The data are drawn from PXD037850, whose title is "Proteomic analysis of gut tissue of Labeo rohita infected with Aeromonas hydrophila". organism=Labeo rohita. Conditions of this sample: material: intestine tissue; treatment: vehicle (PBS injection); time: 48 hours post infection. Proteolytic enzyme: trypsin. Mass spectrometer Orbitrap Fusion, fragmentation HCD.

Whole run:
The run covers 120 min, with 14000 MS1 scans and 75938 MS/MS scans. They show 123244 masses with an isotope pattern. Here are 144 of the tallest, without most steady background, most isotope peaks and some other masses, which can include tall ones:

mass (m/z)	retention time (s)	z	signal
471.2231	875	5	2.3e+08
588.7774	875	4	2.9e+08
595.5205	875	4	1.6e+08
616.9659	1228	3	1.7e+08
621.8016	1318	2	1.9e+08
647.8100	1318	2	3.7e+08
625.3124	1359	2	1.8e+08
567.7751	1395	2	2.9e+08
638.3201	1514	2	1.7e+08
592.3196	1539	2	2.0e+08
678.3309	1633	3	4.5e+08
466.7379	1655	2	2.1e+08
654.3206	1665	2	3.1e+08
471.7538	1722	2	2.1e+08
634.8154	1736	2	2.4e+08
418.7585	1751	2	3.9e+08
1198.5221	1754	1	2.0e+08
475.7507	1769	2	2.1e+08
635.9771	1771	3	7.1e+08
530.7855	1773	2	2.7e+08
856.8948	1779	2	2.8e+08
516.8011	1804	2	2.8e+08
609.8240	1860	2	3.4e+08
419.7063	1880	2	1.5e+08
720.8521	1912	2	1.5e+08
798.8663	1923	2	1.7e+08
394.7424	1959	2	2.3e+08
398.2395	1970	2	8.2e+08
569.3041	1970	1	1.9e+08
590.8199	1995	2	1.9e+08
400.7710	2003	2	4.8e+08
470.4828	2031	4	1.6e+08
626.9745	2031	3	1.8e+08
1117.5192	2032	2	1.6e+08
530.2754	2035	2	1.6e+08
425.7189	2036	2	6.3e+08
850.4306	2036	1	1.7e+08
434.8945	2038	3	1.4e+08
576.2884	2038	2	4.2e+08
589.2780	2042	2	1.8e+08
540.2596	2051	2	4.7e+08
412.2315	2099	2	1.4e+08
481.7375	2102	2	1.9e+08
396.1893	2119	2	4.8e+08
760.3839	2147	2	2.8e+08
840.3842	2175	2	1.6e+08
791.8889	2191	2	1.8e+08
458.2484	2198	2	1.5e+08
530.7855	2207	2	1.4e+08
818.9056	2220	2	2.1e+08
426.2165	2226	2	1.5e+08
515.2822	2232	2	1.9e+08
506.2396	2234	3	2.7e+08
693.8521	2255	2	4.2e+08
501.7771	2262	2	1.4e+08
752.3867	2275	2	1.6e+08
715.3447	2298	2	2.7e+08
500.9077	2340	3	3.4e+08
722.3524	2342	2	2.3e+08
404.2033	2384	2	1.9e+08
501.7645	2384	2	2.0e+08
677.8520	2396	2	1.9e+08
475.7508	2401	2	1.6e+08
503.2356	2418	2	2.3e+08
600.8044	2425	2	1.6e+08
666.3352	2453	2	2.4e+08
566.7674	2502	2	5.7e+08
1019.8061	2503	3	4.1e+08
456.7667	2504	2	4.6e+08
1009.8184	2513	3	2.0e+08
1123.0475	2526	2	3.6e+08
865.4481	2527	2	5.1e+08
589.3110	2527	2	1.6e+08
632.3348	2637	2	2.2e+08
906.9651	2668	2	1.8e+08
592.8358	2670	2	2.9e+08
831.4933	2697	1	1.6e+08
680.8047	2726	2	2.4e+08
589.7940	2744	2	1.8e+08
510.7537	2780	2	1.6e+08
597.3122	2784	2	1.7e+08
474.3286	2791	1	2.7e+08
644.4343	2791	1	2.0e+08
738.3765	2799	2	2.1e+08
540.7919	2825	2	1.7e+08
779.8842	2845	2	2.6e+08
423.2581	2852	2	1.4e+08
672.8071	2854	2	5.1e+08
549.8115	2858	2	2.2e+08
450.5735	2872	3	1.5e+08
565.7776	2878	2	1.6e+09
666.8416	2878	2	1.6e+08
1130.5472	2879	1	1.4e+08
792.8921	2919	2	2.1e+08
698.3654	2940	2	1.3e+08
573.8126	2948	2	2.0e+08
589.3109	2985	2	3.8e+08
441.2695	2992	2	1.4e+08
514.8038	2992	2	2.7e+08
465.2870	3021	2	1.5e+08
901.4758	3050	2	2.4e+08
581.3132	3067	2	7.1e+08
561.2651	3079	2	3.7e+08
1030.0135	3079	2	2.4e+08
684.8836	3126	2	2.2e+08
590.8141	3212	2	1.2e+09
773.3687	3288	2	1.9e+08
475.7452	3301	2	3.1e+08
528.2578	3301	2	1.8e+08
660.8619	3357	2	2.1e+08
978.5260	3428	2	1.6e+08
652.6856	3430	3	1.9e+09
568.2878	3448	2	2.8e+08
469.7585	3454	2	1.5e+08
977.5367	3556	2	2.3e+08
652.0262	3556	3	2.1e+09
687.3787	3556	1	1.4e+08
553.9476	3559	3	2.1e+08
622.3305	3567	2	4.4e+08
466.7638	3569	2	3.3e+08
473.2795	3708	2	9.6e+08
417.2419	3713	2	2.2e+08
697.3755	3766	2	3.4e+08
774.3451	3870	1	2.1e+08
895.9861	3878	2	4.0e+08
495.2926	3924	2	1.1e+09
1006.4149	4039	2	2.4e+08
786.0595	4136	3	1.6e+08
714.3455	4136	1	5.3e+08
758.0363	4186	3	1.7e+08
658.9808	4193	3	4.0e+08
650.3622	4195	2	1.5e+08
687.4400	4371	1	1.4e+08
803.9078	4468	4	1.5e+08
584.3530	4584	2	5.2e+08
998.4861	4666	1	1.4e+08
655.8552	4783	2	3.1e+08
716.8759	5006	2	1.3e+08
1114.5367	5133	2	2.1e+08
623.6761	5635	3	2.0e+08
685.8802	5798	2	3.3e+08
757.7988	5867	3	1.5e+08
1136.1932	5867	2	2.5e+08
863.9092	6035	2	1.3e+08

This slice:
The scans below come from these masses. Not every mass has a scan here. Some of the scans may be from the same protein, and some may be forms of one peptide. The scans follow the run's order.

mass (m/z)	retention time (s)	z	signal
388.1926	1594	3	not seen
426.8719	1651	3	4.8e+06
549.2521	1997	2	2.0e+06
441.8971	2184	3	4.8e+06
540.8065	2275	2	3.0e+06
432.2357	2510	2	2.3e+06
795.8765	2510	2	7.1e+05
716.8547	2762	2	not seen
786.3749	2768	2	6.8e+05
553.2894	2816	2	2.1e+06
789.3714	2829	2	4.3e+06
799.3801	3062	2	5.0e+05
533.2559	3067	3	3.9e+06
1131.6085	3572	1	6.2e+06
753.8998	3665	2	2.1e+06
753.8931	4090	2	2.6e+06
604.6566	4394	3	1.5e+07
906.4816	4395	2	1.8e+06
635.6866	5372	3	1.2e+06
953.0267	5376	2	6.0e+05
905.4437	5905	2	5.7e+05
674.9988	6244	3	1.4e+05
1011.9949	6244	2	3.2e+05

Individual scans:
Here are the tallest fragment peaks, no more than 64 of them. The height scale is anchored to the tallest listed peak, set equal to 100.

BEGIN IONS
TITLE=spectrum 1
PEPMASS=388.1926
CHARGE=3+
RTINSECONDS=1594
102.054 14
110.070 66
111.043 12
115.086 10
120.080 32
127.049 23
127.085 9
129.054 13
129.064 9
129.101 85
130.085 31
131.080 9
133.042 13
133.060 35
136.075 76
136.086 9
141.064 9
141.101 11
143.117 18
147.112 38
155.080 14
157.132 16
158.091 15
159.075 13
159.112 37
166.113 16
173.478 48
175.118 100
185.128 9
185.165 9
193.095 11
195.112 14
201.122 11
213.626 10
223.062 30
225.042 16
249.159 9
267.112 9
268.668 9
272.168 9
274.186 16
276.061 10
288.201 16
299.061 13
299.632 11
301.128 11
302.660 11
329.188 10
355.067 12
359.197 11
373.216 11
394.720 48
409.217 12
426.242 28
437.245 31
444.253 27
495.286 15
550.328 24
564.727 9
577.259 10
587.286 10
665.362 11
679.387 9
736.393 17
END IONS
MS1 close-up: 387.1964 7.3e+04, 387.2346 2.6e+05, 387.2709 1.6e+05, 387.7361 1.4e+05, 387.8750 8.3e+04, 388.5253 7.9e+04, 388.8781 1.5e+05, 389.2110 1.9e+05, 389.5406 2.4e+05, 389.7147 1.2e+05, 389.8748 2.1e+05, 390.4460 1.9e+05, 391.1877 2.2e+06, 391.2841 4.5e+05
Peak identities: y1 +R at 175.12, y2(2+) +R at 166.11, y5(2+) +ASD at 302.66, y6(2+) +I at 359.20, y7(2+) +A at 394.72, y8(2+) +V at 444.25, b2 +DC[+57.0215] at 276.06, y1-NH3 at 158.09, y5-NH3 at 587.29, immonium C(cam) at 133.04
Plausible peptides:
- DC[+57.0215]VAIASDRR (prob. 90%)
From: Proteasome subunit beta (ROHU_021846, A0A498MYG1)

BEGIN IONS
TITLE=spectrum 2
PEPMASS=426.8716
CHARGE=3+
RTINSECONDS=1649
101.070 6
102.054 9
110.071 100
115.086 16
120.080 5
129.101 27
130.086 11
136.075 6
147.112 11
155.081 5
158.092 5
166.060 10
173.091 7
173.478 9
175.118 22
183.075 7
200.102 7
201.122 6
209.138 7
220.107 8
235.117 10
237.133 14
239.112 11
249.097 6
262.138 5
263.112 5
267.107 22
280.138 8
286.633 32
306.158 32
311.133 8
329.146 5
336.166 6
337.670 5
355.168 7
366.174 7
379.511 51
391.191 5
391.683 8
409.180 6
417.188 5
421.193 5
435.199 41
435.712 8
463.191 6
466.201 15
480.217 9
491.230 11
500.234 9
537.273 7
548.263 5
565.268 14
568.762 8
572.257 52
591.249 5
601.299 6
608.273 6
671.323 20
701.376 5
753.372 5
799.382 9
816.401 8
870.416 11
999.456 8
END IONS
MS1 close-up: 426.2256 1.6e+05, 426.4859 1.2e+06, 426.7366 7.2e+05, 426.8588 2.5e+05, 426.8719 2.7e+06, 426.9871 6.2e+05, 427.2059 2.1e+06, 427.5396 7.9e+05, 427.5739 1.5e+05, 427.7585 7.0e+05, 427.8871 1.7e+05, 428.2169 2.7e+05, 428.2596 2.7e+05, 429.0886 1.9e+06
Peak identities: y1 +K at 147.11, y2 +D at 262.14, b5(2+) at 280.14, y1-H2O at 129.10, y1-NH3 at 130.09, b3-H2O at 355.17, b9-H2O at 999.46, b9-H2O(2+) at 500.23, prec-NH3(3+) at 421.19, immonium E at 102.05
Plausible peptides:
- KDEVSTEDLDK (prob. 85%)
From: Integrin beta (ROHU_036663, A0A498MQ19)

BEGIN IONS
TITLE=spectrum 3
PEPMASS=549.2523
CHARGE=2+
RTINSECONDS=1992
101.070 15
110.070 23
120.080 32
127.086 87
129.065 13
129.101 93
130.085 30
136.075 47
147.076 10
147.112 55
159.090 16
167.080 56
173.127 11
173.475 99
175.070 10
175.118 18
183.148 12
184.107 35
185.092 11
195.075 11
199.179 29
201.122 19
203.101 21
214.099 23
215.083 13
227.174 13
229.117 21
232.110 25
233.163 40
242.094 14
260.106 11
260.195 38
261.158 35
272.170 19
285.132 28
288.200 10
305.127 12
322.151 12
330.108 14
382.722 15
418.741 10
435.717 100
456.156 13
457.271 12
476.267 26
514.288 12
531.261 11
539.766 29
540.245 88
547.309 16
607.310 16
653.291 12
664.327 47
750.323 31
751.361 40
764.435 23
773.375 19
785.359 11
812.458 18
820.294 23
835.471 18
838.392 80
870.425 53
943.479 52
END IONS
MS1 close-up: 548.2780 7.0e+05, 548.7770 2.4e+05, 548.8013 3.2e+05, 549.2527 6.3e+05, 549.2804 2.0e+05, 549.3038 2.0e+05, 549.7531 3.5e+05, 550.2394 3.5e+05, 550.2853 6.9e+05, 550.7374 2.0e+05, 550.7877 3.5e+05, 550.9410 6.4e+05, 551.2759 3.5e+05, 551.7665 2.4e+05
Peak identities: y1 +K at 147.11, y2 +I at 260.20, y4 +SE at 476.27, y5 +M at 607.31, y6 +G at 664.33, y7 +S at 751.36, y8 +S at 838.39, b2 +QM at 260.11, y1-H2O at 129.10, y1-NH3 at 130.09, b2-H2O at 242.09, b3-NH3 at 330.11, b8-H2O at 820.29, a1 at 101.07, a2 at 232.11, prec-H2O(2+) at 540.25
Plausible peptides:
- QMSSGMSEIK (prob. 99%)
From: Heat shock protein beta-1 (H4Q32_003415, A0ABQ8MQS8)

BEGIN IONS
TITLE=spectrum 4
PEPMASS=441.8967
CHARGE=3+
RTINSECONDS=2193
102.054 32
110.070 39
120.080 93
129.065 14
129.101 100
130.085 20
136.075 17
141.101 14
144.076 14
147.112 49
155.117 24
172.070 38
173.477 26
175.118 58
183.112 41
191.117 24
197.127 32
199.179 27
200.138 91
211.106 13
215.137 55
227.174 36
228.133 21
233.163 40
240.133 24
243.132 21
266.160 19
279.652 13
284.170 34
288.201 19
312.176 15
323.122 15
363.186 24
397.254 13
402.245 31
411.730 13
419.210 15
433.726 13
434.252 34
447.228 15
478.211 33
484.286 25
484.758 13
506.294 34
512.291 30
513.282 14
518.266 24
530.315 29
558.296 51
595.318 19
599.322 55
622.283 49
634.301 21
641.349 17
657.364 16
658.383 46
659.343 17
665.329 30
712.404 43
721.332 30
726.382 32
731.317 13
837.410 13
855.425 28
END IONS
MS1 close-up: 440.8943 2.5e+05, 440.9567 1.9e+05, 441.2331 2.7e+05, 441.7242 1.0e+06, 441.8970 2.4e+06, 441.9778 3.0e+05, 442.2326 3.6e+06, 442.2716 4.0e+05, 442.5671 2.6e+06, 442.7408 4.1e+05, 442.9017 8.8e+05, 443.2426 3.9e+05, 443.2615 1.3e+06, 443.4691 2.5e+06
Peak identities: y1 +K at 147.11, y3 +SE at 363.19, y4 +D at 478.21, y6 +GV at 634.30, y7 +S at 721.33, b4 at 506.29, y1-H2O at 129.10, y1-NH3 at 130.09, immonium E at 102.05, immonium Y at 136.08
Plausible peptides:
- KYTLPSGVDSEK (prob. 90%)
From: Heat shock protein beta-1 (H4Q32_003415, A0ABQ8MQS8)
Probably co-isolated: NLELENQSLHK, 3+, precursor 442.23. Ions: b2 at 228.13, y2 at 284.17, y3 at 397.25, y4 at 484.29, y6 at 726.38, y7 at 855.43

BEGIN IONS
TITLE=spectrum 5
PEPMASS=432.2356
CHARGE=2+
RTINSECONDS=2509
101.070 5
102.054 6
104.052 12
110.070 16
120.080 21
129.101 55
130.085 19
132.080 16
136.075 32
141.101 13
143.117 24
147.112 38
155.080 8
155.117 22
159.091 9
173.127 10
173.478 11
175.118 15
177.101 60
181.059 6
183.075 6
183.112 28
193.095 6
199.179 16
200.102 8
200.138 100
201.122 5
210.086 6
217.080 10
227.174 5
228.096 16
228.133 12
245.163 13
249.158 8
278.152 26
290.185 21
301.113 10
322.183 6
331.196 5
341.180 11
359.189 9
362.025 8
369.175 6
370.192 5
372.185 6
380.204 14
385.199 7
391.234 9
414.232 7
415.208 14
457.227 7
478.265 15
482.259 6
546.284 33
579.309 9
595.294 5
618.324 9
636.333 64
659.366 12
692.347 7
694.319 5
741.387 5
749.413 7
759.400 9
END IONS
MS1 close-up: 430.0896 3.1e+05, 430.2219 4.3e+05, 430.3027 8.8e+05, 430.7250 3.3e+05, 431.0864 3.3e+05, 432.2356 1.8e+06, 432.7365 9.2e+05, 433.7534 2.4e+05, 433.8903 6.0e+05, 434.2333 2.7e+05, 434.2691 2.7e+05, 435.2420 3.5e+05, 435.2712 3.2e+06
Peak identities: y1 +K at 147.11, y2 +M at 278.15, y3 +L at 391.23, y4 +S at 478.27, y5 +T at 579.31, y6 +G at 636.33, y7 +L at 749.41, b2 +NL at 228.13, y1-H2O at 129.10, y1-NH3 at 130.09, y6-H2O at 618.32, b4-NH3 at 369.18, a2 at 200.14, internal-LGTS at 359.19, immonium M at 104.05
Plausible peptides:
- NLGTSLMK (prob. 99%)
From: Integrin beta (ROHU_036663, A0A498MQ19)

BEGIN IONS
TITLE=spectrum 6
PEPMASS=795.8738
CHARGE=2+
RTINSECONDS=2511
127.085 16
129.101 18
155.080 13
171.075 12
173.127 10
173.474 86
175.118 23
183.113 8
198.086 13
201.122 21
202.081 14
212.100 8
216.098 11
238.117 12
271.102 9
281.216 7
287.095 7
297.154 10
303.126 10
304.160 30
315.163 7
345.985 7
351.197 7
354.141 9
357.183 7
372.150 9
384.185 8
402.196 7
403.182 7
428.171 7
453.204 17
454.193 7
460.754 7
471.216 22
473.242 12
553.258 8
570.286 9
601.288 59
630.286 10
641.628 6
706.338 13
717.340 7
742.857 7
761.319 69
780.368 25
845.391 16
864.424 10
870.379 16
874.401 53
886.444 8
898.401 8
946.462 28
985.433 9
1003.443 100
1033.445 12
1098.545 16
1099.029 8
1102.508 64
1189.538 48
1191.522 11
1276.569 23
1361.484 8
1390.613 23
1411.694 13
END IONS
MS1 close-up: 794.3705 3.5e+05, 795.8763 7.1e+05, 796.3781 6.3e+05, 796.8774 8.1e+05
Peak identities: y1 +R at 175.12, y2 +E at 304.16, y5 +PAE at 601.29, y6 +C[+57.0215] at 761.32, y7 +I at 874.40, y8 +E at 1003.44, y9 +V at 1102.51, y10 +S at 1189.54, y11 +S at 1276.57, y12 +N at 1390.61, b2 +VT at 201.12, b3 +N at 315.16, b4 +S at 402.20, b7 +SVE at 717.34, y8-H2O at 985.43, b2-H2O at 183.11, b3-H2O at 297.15, b4-H2O at 384.19, b5-H2O at 471.22, b6-H2O at 570.29, a2 at 173.13, internal-TN-H2O at 198.09, internal-NS at 202.08, internal-TN at 216.10, internal-TNS at 303.13, internal-SSVE at 403.18
Plausible peptides:
- VTNSSVEIC[+57.0215]PAEER (prob. 99%)
From: F-box only 44-like isoform X1 (ROHU_030204, A0A498LS30)

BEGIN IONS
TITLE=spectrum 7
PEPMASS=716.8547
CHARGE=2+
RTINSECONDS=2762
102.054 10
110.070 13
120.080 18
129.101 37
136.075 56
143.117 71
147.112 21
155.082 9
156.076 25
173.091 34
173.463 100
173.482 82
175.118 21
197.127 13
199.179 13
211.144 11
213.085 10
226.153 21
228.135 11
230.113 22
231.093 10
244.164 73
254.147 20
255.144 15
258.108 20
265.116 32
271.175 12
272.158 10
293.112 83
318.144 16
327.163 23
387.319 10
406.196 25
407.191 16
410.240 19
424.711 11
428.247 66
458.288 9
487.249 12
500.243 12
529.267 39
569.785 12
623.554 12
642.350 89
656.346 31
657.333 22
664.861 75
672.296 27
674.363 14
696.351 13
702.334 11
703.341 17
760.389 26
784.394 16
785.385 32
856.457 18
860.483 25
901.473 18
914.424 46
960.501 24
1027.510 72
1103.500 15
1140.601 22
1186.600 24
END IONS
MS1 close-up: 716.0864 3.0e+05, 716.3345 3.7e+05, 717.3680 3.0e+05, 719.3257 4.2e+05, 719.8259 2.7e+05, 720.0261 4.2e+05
Peak identities: y1 +R at 175.12, y5 at 529.27, y6 +Q at 657.33, y7 +Q at 785.39, y8 +E at 914.42, y9 +I at 1027.51, y10 +I at 1140.60, b2 +YE at 293.11, b3 +I at 406.20, a2 at 265.12, internal-AGE at 258.11, immonium E at 102.05, immonium Y at 136.08
Plausible peptides:
- YEIIEQQPAGER (prob. 99%)
From: Desmoglein-2-like protein (ROHU_037114, A0A498M3D0)

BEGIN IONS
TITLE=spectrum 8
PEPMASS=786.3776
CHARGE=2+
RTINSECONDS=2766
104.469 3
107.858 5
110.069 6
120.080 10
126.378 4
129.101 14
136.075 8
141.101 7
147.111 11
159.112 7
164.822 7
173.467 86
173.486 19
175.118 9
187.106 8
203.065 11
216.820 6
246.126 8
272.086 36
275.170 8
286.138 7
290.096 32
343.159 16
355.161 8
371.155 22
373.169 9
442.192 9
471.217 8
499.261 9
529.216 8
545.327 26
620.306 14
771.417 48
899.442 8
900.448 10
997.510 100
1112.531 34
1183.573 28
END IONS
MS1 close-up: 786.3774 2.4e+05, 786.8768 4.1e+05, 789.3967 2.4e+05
Peak identities: y1 +K at 147.11, y5 at 545.33, y7 +PE at 771.42, y8 +E at 900.45, y9 +P at 997.51, y9(2+) at 499.26, y10 +D at 1112.53, y11 +A at 1183.57, b2 +SD at 203.07, b3 +S at 290.10, y1-H2O at 129.10, b3-H2O at 272.09, b4-H2O at 371.16, b5-H2O at 442.19, internal-SV-CO at 159.11, internal-SV at 187.11, internal-VAD at 286.14, internal-DSVA at 373.17
Plausible peptides:
- SDSVADPEPEPTLSK (prob. 99%)
From: Eukaryotic translation initiation factor 5B (ROHU_036135, A0A498N8A7)

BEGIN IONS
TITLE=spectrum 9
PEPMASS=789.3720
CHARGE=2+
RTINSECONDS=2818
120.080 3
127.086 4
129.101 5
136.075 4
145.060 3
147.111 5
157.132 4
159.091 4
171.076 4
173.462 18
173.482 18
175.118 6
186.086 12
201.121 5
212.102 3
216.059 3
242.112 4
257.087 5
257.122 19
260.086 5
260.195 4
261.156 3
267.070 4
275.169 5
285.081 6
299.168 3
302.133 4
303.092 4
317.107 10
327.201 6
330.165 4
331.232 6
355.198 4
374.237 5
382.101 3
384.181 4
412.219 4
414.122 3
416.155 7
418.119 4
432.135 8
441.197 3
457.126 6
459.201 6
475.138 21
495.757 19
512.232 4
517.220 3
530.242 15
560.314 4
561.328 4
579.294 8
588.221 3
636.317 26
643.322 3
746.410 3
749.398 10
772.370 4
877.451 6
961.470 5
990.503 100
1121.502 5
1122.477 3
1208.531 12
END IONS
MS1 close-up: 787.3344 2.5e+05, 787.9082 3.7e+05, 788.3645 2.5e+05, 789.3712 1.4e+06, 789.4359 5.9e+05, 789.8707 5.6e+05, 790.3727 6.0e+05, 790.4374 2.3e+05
Peak identities: y1 +K at 147.11, y3 +GA at 275.17, y4 +V at 374.24, y9 at 961.47, y10 +C[+57.0215] at 1121.50, y11 +S at 1208.53, b2 +AN at 186.09, b3 +A at 257.12, y1-H2O at 129.10, y2-NH3 at 201.12
Plausible peptides:
- ANALSC[+57.0215]GEC[+57.0215]IQVGAK (prob. 90%)
From: Integrin beta (ROHU_036663, A0A498MQ19)

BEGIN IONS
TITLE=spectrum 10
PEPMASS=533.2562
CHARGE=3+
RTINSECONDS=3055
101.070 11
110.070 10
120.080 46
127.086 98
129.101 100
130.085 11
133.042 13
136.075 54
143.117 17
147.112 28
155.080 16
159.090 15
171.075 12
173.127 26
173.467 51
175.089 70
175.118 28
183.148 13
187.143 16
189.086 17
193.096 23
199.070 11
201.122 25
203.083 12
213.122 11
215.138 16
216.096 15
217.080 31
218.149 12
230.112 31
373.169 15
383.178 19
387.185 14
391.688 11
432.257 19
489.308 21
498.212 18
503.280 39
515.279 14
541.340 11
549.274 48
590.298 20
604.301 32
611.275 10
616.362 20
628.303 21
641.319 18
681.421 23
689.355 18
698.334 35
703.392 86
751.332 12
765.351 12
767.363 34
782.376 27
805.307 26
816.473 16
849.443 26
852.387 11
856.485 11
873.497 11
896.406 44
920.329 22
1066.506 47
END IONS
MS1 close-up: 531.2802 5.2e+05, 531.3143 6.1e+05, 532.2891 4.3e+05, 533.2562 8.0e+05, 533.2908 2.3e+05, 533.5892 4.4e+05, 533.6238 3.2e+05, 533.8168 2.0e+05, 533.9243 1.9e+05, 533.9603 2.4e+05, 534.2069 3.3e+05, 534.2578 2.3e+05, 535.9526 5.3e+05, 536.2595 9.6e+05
Peak identities: y1 +R at 175.12, y3 +KE at 432.26, y5 +GD at 604.30, y6 +Y at 767.36, y7 +E at 896.41, y9 +GL at 1066.51, y10(2+) +L at 590.30, y12(2+) +DT at 698.33, b2 +AM at 203.08, a2 at 175.09, internal-DKE at 373.17, internal-DTLG at 387.19, immonium Y at 136.08
Plausible peptides:
- AMDTLGLEYGDKER (prob. 99%)
From: Guanine nucleotide-binding G(O) subunit alpha-like protein (ROHU_026336, A0A498MFQ9)

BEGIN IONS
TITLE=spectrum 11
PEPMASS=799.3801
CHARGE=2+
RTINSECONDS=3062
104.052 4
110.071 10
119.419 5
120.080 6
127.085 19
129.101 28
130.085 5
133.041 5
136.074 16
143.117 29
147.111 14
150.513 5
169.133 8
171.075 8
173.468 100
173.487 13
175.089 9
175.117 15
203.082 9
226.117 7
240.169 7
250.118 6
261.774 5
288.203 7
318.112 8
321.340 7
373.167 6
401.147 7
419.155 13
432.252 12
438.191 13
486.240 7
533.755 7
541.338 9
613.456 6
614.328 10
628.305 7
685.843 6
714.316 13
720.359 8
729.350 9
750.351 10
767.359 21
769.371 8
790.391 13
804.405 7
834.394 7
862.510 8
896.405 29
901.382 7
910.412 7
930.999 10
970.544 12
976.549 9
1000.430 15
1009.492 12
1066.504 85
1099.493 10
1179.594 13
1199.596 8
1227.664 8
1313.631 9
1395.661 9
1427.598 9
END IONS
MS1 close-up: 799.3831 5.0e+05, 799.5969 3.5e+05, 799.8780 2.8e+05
The same neutral mass as scan 10, at another charge and at about the same time. Shared peaks include that scan's b2, y1, y3, y6, y7 and y9.
Peak identities: y1 +R at 175.12, y3 +KE at 432.25, y6 +YGD at 767.36, y7 +E at 896.41, y8 +L at 1009.49, y9 +G at 1066.50, y9(2+) at 533.76, y10 +L at 1179.59, y12 +DT at 1395.66, b2 +AM at 203.08, b3 +D at 318.11, b4 +T at 419.16, b4-H2O at 401.15, a2 at 175.09, internal-DKE at 373.17, immonium M at 104.05, immonium Y at 136.07
Plausible peptides:
- AMDTLGLEYGDKER (prob. 99%)
From: Guanine nucleotide-binding G(O) subunit alpha-like protein (ROHU_026336, A0A498MFQ9)

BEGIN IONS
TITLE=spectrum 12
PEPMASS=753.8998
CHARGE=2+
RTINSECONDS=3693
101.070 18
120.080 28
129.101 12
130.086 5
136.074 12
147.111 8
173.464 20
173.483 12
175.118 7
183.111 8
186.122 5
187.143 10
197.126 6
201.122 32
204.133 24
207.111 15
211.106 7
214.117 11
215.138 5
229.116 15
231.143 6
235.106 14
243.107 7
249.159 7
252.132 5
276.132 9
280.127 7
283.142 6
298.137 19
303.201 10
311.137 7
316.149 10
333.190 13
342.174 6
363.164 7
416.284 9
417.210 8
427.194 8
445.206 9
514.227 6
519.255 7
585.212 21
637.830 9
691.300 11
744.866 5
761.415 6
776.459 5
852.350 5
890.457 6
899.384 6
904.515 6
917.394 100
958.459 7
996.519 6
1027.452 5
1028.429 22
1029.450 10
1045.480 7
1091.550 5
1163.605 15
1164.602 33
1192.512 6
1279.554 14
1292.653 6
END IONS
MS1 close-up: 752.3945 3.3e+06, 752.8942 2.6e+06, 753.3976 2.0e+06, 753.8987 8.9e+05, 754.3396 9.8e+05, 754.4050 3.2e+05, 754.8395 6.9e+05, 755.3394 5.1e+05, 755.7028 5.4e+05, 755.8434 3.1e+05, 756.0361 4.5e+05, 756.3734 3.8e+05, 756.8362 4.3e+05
Peak identities: y1 +K at 147.11, y2 +G at 204.13, y3 +V at 303.20, y4 +L at 416.28, y7 +FNV at 776.46, y8 +Q at 904.52, y12 at 1292.65, b2 +LT at 215.14, y1-H2O at 129.10, y1-NH3 at 130.09, y2-H2O at 186.12, b2-H2O at 197.13, a2 at 187.14, immonium Q at 101.07, immonium F at 120.08
Plausible peptides:
- LTSN[+0.9840]GEQFNVLVGK (prob. 65%)
- LTSNGEQFNVLVGK selected as M+1 (prob. 20%)
A deamidated peptide is hard to tell from a heavier isotope of the unmodified one.
From: Integrin beta (ROHU_036663, A0A498MQ19)

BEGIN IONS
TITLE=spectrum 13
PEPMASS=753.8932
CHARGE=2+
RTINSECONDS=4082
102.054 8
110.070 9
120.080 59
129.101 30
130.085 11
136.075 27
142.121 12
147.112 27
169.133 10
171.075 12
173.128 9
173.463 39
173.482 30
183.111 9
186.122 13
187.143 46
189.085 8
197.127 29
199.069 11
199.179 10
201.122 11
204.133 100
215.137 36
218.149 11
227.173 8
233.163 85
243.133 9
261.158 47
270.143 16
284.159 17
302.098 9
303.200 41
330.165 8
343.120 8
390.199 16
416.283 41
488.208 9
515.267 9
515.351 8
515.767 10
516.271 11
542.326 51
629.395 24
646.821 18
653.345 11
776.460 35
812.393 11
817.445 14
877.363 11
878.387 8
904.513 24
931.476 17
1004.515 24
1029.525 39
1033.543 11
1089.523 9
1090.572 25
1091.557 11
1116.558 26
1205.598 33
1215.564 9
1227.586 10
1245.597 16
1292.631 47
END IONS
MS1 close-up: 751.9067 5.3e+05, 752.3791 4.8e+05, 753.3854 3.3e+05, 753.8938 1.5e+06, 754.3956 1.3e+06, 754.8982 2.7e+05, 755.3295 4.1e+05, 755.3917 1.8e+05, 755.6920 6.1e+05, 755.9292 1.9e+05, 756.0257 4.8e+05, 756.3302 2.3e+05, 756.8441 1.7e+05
Peak identities: y1 +K at 147.11, y2 +G at 204.13, y3 +V at 303.20, y4 +L at 416.28, y5 +V at 515.35, y6 +N at 629.40, y7 +F at 776.46, y8 +Q at 904.51, y10 +GE at 1090.57, y11 +N[+0.9840] at 1205.60, y12 +S at 1292.63, y12(2+) at 646.82, b2 +LT at 215.14, b8 at 878.39, y1-H2O at 129.10, y1-NH3 at 130.09, y2-H2O at 186.12, b2-H2O at 197.13, b3-H2O at 284.16, a2 at 187.14, internal-TS-H2O at 171.08, internal-TS at 189.09, internal-N[+0.9840]GE at 302.10, immonium E at 102.05, immonium F at 120.08
Plausible peptides:
- LTSN[+0.9840]GEQFNVLVGK (prob. 99%)
From: Integrin beta (ROHU_036663, A0A498MQ19)

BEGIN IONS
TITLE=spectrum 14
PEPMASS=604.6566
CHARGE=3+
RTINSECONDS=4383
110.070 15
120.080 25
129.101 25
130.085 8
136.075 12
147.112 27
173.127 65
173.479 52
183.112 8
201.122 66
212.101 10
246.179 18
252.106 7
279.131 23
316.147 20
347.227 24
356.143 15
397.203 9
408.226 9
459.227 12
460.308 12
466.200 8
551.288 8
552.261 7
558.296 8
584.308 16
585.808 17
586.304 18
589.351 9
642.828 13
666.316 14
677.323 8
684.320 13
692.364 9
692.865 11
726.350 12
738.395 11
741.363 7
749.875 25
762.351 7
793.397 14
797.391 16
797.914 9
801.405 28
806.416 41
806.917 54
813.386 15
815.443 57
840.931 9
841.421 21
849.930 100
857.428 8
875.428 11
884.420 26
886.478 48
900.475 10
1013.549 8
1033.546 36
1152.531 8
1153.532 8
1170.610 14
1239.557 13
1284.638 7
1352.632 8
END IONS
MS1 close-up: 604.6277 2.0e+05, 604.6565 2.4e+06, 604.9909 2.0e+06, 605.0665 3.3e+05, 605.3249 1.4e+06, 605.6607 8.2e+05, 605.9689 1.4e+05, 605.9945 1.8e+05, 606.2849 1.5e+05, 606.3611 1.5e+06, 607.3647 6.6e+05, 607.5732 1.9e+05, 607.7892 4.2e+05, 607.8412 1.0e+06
Peak identities: y1 +K at 147.11, y2 +V at 246.18, y3 +T at 347.23, y4 +L at 460.31, y5 +E at 589.35, y7 +PE at 815.44, y7(2+) at 408.23, y8 +A at 886.48, y9 +F at 1033.55, y10 +H at 1170.61, y10(2+) at 585.81, y11 +N at 1284.64, y11(2+) at 642.83, y12(2+) +V at 692.36, y13(2+) +D at 749.88, y14(2+) +L at 806.42, y15(2+) +S at 849.93, b2 +IS at 201.12, b12 at 1352.63, y1-H2O at 129.10, y1-NH3 at 130.09, y13-NH3(2+) at 741.36, y15-H2O(2+) at 840.93, y15-NH3(2+) at 841.42, b2-H2O at 183.11, a2 at 173.13, internal-NH at 252.11, internal-SLD at 316.15, internal-PEE at 356.14, internal-DVNH at 466.20, immonium H at 110.07, immonium F at 120.08, y10(2+) 13C at 586.30, y12(2+) 13C at 692.87, y14(2+) 13C at 806.92
Plausible peptides:
- ISLDVNHFAPEELTVK (prob. 99%)
From: Heat shock protein beta-1 (H4Q32_003415, A0ABQ8MQS8)

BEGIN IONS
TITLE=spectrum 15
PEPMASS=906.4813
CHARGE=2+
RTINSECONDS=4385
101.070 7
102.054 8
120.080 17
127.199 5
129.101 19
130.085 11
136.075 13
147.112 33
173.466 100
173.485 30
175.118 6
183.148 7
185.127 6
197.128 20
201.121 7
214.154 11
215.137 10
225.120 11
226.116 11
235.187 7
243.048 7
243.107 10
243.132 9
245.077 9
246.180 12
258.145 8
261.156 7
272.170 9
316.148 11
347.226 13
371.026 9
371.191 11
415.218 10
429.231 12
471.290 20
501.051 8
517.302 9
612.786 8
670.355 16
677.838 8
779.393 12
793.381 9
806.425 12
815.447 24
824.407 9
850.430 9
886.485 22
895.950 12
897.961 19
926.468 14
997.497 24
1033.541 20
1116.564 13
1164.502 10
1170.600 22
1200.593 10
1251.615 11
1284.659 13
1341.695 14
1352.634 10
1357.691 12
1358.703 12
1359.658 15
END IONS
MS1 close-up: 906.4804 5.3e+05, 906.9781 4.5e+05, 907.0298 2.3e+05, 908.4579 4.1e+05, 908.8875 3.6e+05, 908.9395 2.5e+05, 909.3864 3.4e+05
Same neutral mass as scan 14, at another charge and at about the same time. The peaks in common include scan 14's y2, y3, y7, y8, y9, y10, y11 and y14(2+).
Peak identities: y1 +K at 147.11, y2 +V at 246.18, y3 +T at 347.23, y7 at 815.45, y8 +A at 886.49, y9 +F at 1033.54, y10 +H at 1170.60, y11 +N at 1284.66, y14(2+) +LDV at 806.43, b2 +IS at 201.12, b4 +LD at 429.23, b7 +VNH at 779.39, b8 +F at 926.47, b9 +A at 997.50, b12 +PEE at 1352.63, y1-H2O at 129.10, y1-NH3 at 130.09, b15-H2O(2+) at 824.41, prec-NH3(2+) at 897.96, internal-SLD at 316.15, internal-SLDV at 415.22, immonium E at 102.05, immonium F at 120.08
Plausible peptides:
- ISLDVNHFAPEELTVK (prob. 99%)
From: Heat shock protein beta-1 (H4Q32_003415, A0ABQ8MQS8)

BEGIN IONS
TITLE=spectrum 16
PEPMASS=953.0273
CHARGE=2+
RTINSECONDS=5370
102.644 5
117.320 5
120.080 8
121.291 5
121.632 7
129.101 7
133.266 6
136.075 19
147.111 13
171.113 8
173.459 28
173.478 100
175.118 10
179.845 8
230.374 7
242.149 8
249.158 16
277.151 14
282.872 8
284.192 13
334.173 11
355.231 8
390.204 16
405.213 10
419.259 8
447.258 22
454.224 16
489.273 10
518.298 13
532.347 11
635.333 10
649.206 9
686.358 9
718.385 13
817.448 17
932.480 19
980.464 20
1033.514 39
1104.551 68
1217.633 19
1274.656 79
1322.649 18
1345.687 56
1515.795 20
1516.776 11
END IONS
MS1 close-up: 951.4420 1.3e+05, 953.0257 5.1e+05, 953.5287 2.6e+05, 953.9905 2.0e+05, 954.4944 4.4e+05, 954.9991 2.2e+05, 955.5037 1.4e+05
Peak identities: y1 +R at 175.12, y3 +SQ at 390.20, y4 +V at 489.27, y6 +QT at 718.39, y7 +V at 817.45, y8 +D at 932.48, y9 +T at 1033.51, y10 +A at 1104.55, y11 +L at 1217.63, y12 +G at 1274.66, y13 +A at 1345.69, y15 +GL at 1515.80, b2 +LY at 277.15, b4 +IG at 447.26, a2 at 249.16, a4 at 419.26, internal-GLA at 242.15, internal-IGL at 284.19, internal-YIG at 334.17, internal-IGLA at 355.23, immonium Y at 136.08
Plausible peptides:
- LYIGLAGLATDVQTVSQR (prob. 99%)
From: Proteasome subunit beta (ROHU_021846, A0A498MYG1)

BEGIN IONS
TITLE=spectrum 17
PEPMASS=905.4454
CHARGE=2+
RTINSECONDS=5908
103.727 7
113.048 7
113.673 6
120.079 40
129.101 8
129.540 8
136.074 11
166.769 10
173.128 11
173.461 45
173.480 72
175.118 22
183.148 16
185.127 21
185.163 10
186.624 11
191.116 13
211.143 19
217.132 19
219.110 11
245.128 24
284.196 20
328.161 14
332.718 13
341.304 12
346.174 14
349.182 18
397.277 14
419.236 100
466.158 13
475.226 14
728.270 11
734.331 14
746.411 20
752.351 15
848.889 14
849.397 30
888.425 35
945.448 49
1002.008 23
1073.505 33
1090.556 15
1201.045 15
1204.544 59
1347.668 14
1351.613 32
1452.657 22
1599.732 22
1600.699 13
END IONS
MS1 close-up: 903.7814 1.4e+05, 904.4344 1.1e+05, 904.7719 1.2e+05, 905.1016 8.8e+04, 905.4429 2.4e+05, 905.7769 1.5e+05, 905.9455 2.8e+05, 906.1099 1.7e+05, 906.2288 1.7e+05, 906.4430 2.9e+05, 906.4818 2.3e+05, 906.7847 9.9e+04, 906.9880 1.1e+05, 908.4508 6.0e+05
Peak identities: y1 +R at 175.12, y3 +PF at 419.24, y7 at 888.43, y8 +G at 945.45, y9 +Q at 1073.51, y10 +M at 1204.54, y11 +F at 1351.61, y12 +T at 1452.66, y13 +F at 1599.73, y14(2+) +P at 848.89, b2 +IP at 211.14, a2 at 183.15, internal-PF-CO at 217.13, internal-PF at 245.13, internal-PFT-H2O at 328.16, internal-PFT at 346.17, immonium F at 120.08
Plausible peptides:
- IPFTFMQGPAWDPFR (prob. 99%)
From: Heat shock protein beta-1 (H4Q32_003415, A0ABQ8MQS8)

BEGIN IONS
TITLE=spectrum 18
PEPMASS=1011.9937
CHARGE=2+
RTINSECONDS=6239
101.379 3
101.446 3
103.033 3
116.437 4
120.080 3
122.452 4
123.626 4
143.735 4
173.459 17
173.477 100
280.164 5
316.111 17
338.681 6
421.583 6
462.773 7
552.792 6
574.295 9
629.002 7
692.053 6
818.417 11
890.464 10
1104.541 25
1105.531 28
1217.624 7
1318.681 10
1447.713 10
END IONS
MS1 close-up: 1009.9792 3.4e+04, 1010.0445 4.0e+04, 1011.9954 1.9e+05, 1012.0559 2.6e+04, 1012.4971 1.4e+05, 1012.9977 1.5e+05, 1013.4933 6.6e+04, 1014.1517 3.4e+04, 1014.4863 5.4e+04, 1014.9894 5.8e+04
Peak identities: y5 at 574.30, y7 +ML at 818.42, y10 +SQA at 1104.54, y11 +I at 1217.62, y12 +T at 1318.68, y13 +E at 1447.71, b3 +AED at 316.11, immonium F at 120.08
Plausible peptides:
- AEDLFETISQAMLNAVDR (prob. 90%)
From: Proteasome subunit beta (ROHU_021846, A0A498MYG1)

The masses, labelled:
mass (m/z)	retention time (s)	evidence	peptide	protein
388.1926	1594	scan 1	DC[+57.0215]VAIASDRR	Proteasome subunit beta (A0A498MYG1)
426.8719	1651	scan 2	KDEVSTEDLDK	Integrin beta (A0A498MQ19)
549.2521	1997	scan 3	QMSSGMSEIK	Heat shock protein beta-1 (A0ABQ8MQS8)
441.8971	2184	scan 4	KYTLPSGVDSEK	Heat shock protein beta-1 (A0ABQ8MQS8)
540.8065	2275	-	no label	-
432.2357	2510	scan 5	NLGTSLMK	Integrin beta (A0A498MQ19)
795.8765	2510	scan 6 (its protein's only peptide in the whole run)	VTNSSVEIC[+57.0215]PAEER	F-box only 44-like isoform X1 (A0A498LS30) (rests on one peptide)
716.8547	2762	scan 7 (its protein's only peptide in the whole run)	YEIIEQQPAGER	Desmoglein-2-like protein (A0A498M3D0) (rests on one peptide)
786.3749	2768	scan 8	SDSVADPEPEPTLSK	Eukaryotic translation initiation factor 5B (A0A498N8A7)
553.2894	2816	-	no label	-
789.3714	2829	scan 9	ANALSC[+57.0215]GEC[+57.0215]IQVGAK	Integrin beta (A0A498MQ19)
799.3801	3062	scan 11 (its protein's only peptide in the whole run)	AMDTLGLEYGDKER	Guanine nucleotide-binding G(O) subunit alpha-like protein (A0A498MFQ9) (rests on one peptide)
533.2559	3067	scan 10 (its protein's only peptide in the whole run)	AMDTLGLEYGDKER	Guanine nucleotide-binding G(O) subunit alpha-like protein (A0A498MFQ9) (rests on one peptide)
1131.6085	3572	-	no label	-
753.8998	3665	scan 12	LTSN[+0.9840]GEQFNVLVGK (uncertain)	Integrin beta (A0A498MQ19)
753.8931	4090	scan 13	LTSN[+0.9840]GEQFNVLVGK	Integrin beta (A0A498MQ19)
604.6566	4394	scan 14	ISLDVNHFAPEELTVK	Heat shock protein beta-1 (A0ABQ8MQS8)
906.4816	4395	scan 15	ISLDVNHFAPEELTVK	Heat shock protein beta-1 (A0ABQ8MQS8)
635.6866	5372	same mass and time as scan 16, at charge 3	LYIGLAGLATDVQTVSQR	Proteasome subunit beta (A0A498MYG1)
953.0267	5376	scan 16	LYIGLAGLATDVQTVSQR	Proteasome subunit beta (A0A498MYG1)
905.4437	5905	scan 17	IPFTFMQGPAWDPFR	Heat shock protein beta-1 (A0ABQ8MQS8)
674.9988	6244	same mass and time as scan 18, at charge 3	AEDLFETISQAMLNAVDR	Proteasome subunit beta (A0A498MYG1)
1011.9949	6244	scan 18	AEDLFETISQAMLNAVDR	Proteasome subunit beta (A0A498MYG1)

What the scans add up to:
- Scans 1, 16 and 18: 3 peptides of Proteasome subunit beta (ROHU_021846, A0A498MYG1). These scans cover residues 15-24, 46-63 and 157-174 of its 202 residues.
- Scans 2, 5, 9, 12 and 13: 4 peptides of Integrin beta (ROHU_036663, A0A498MQ19). These scans cover residues 993-1007, 1126-1133, 1187-1200 and 1467-1477 of its 1760 residues.
- Scans 3, 4, 14, 15 and 17: 4 peptides of Heat shock protein beta-1 (H4Q32_003415, A0ABQ8MQS8). These scans cover residues 49-63, 137-146, 154-169 and 198-209 of its 254 residues.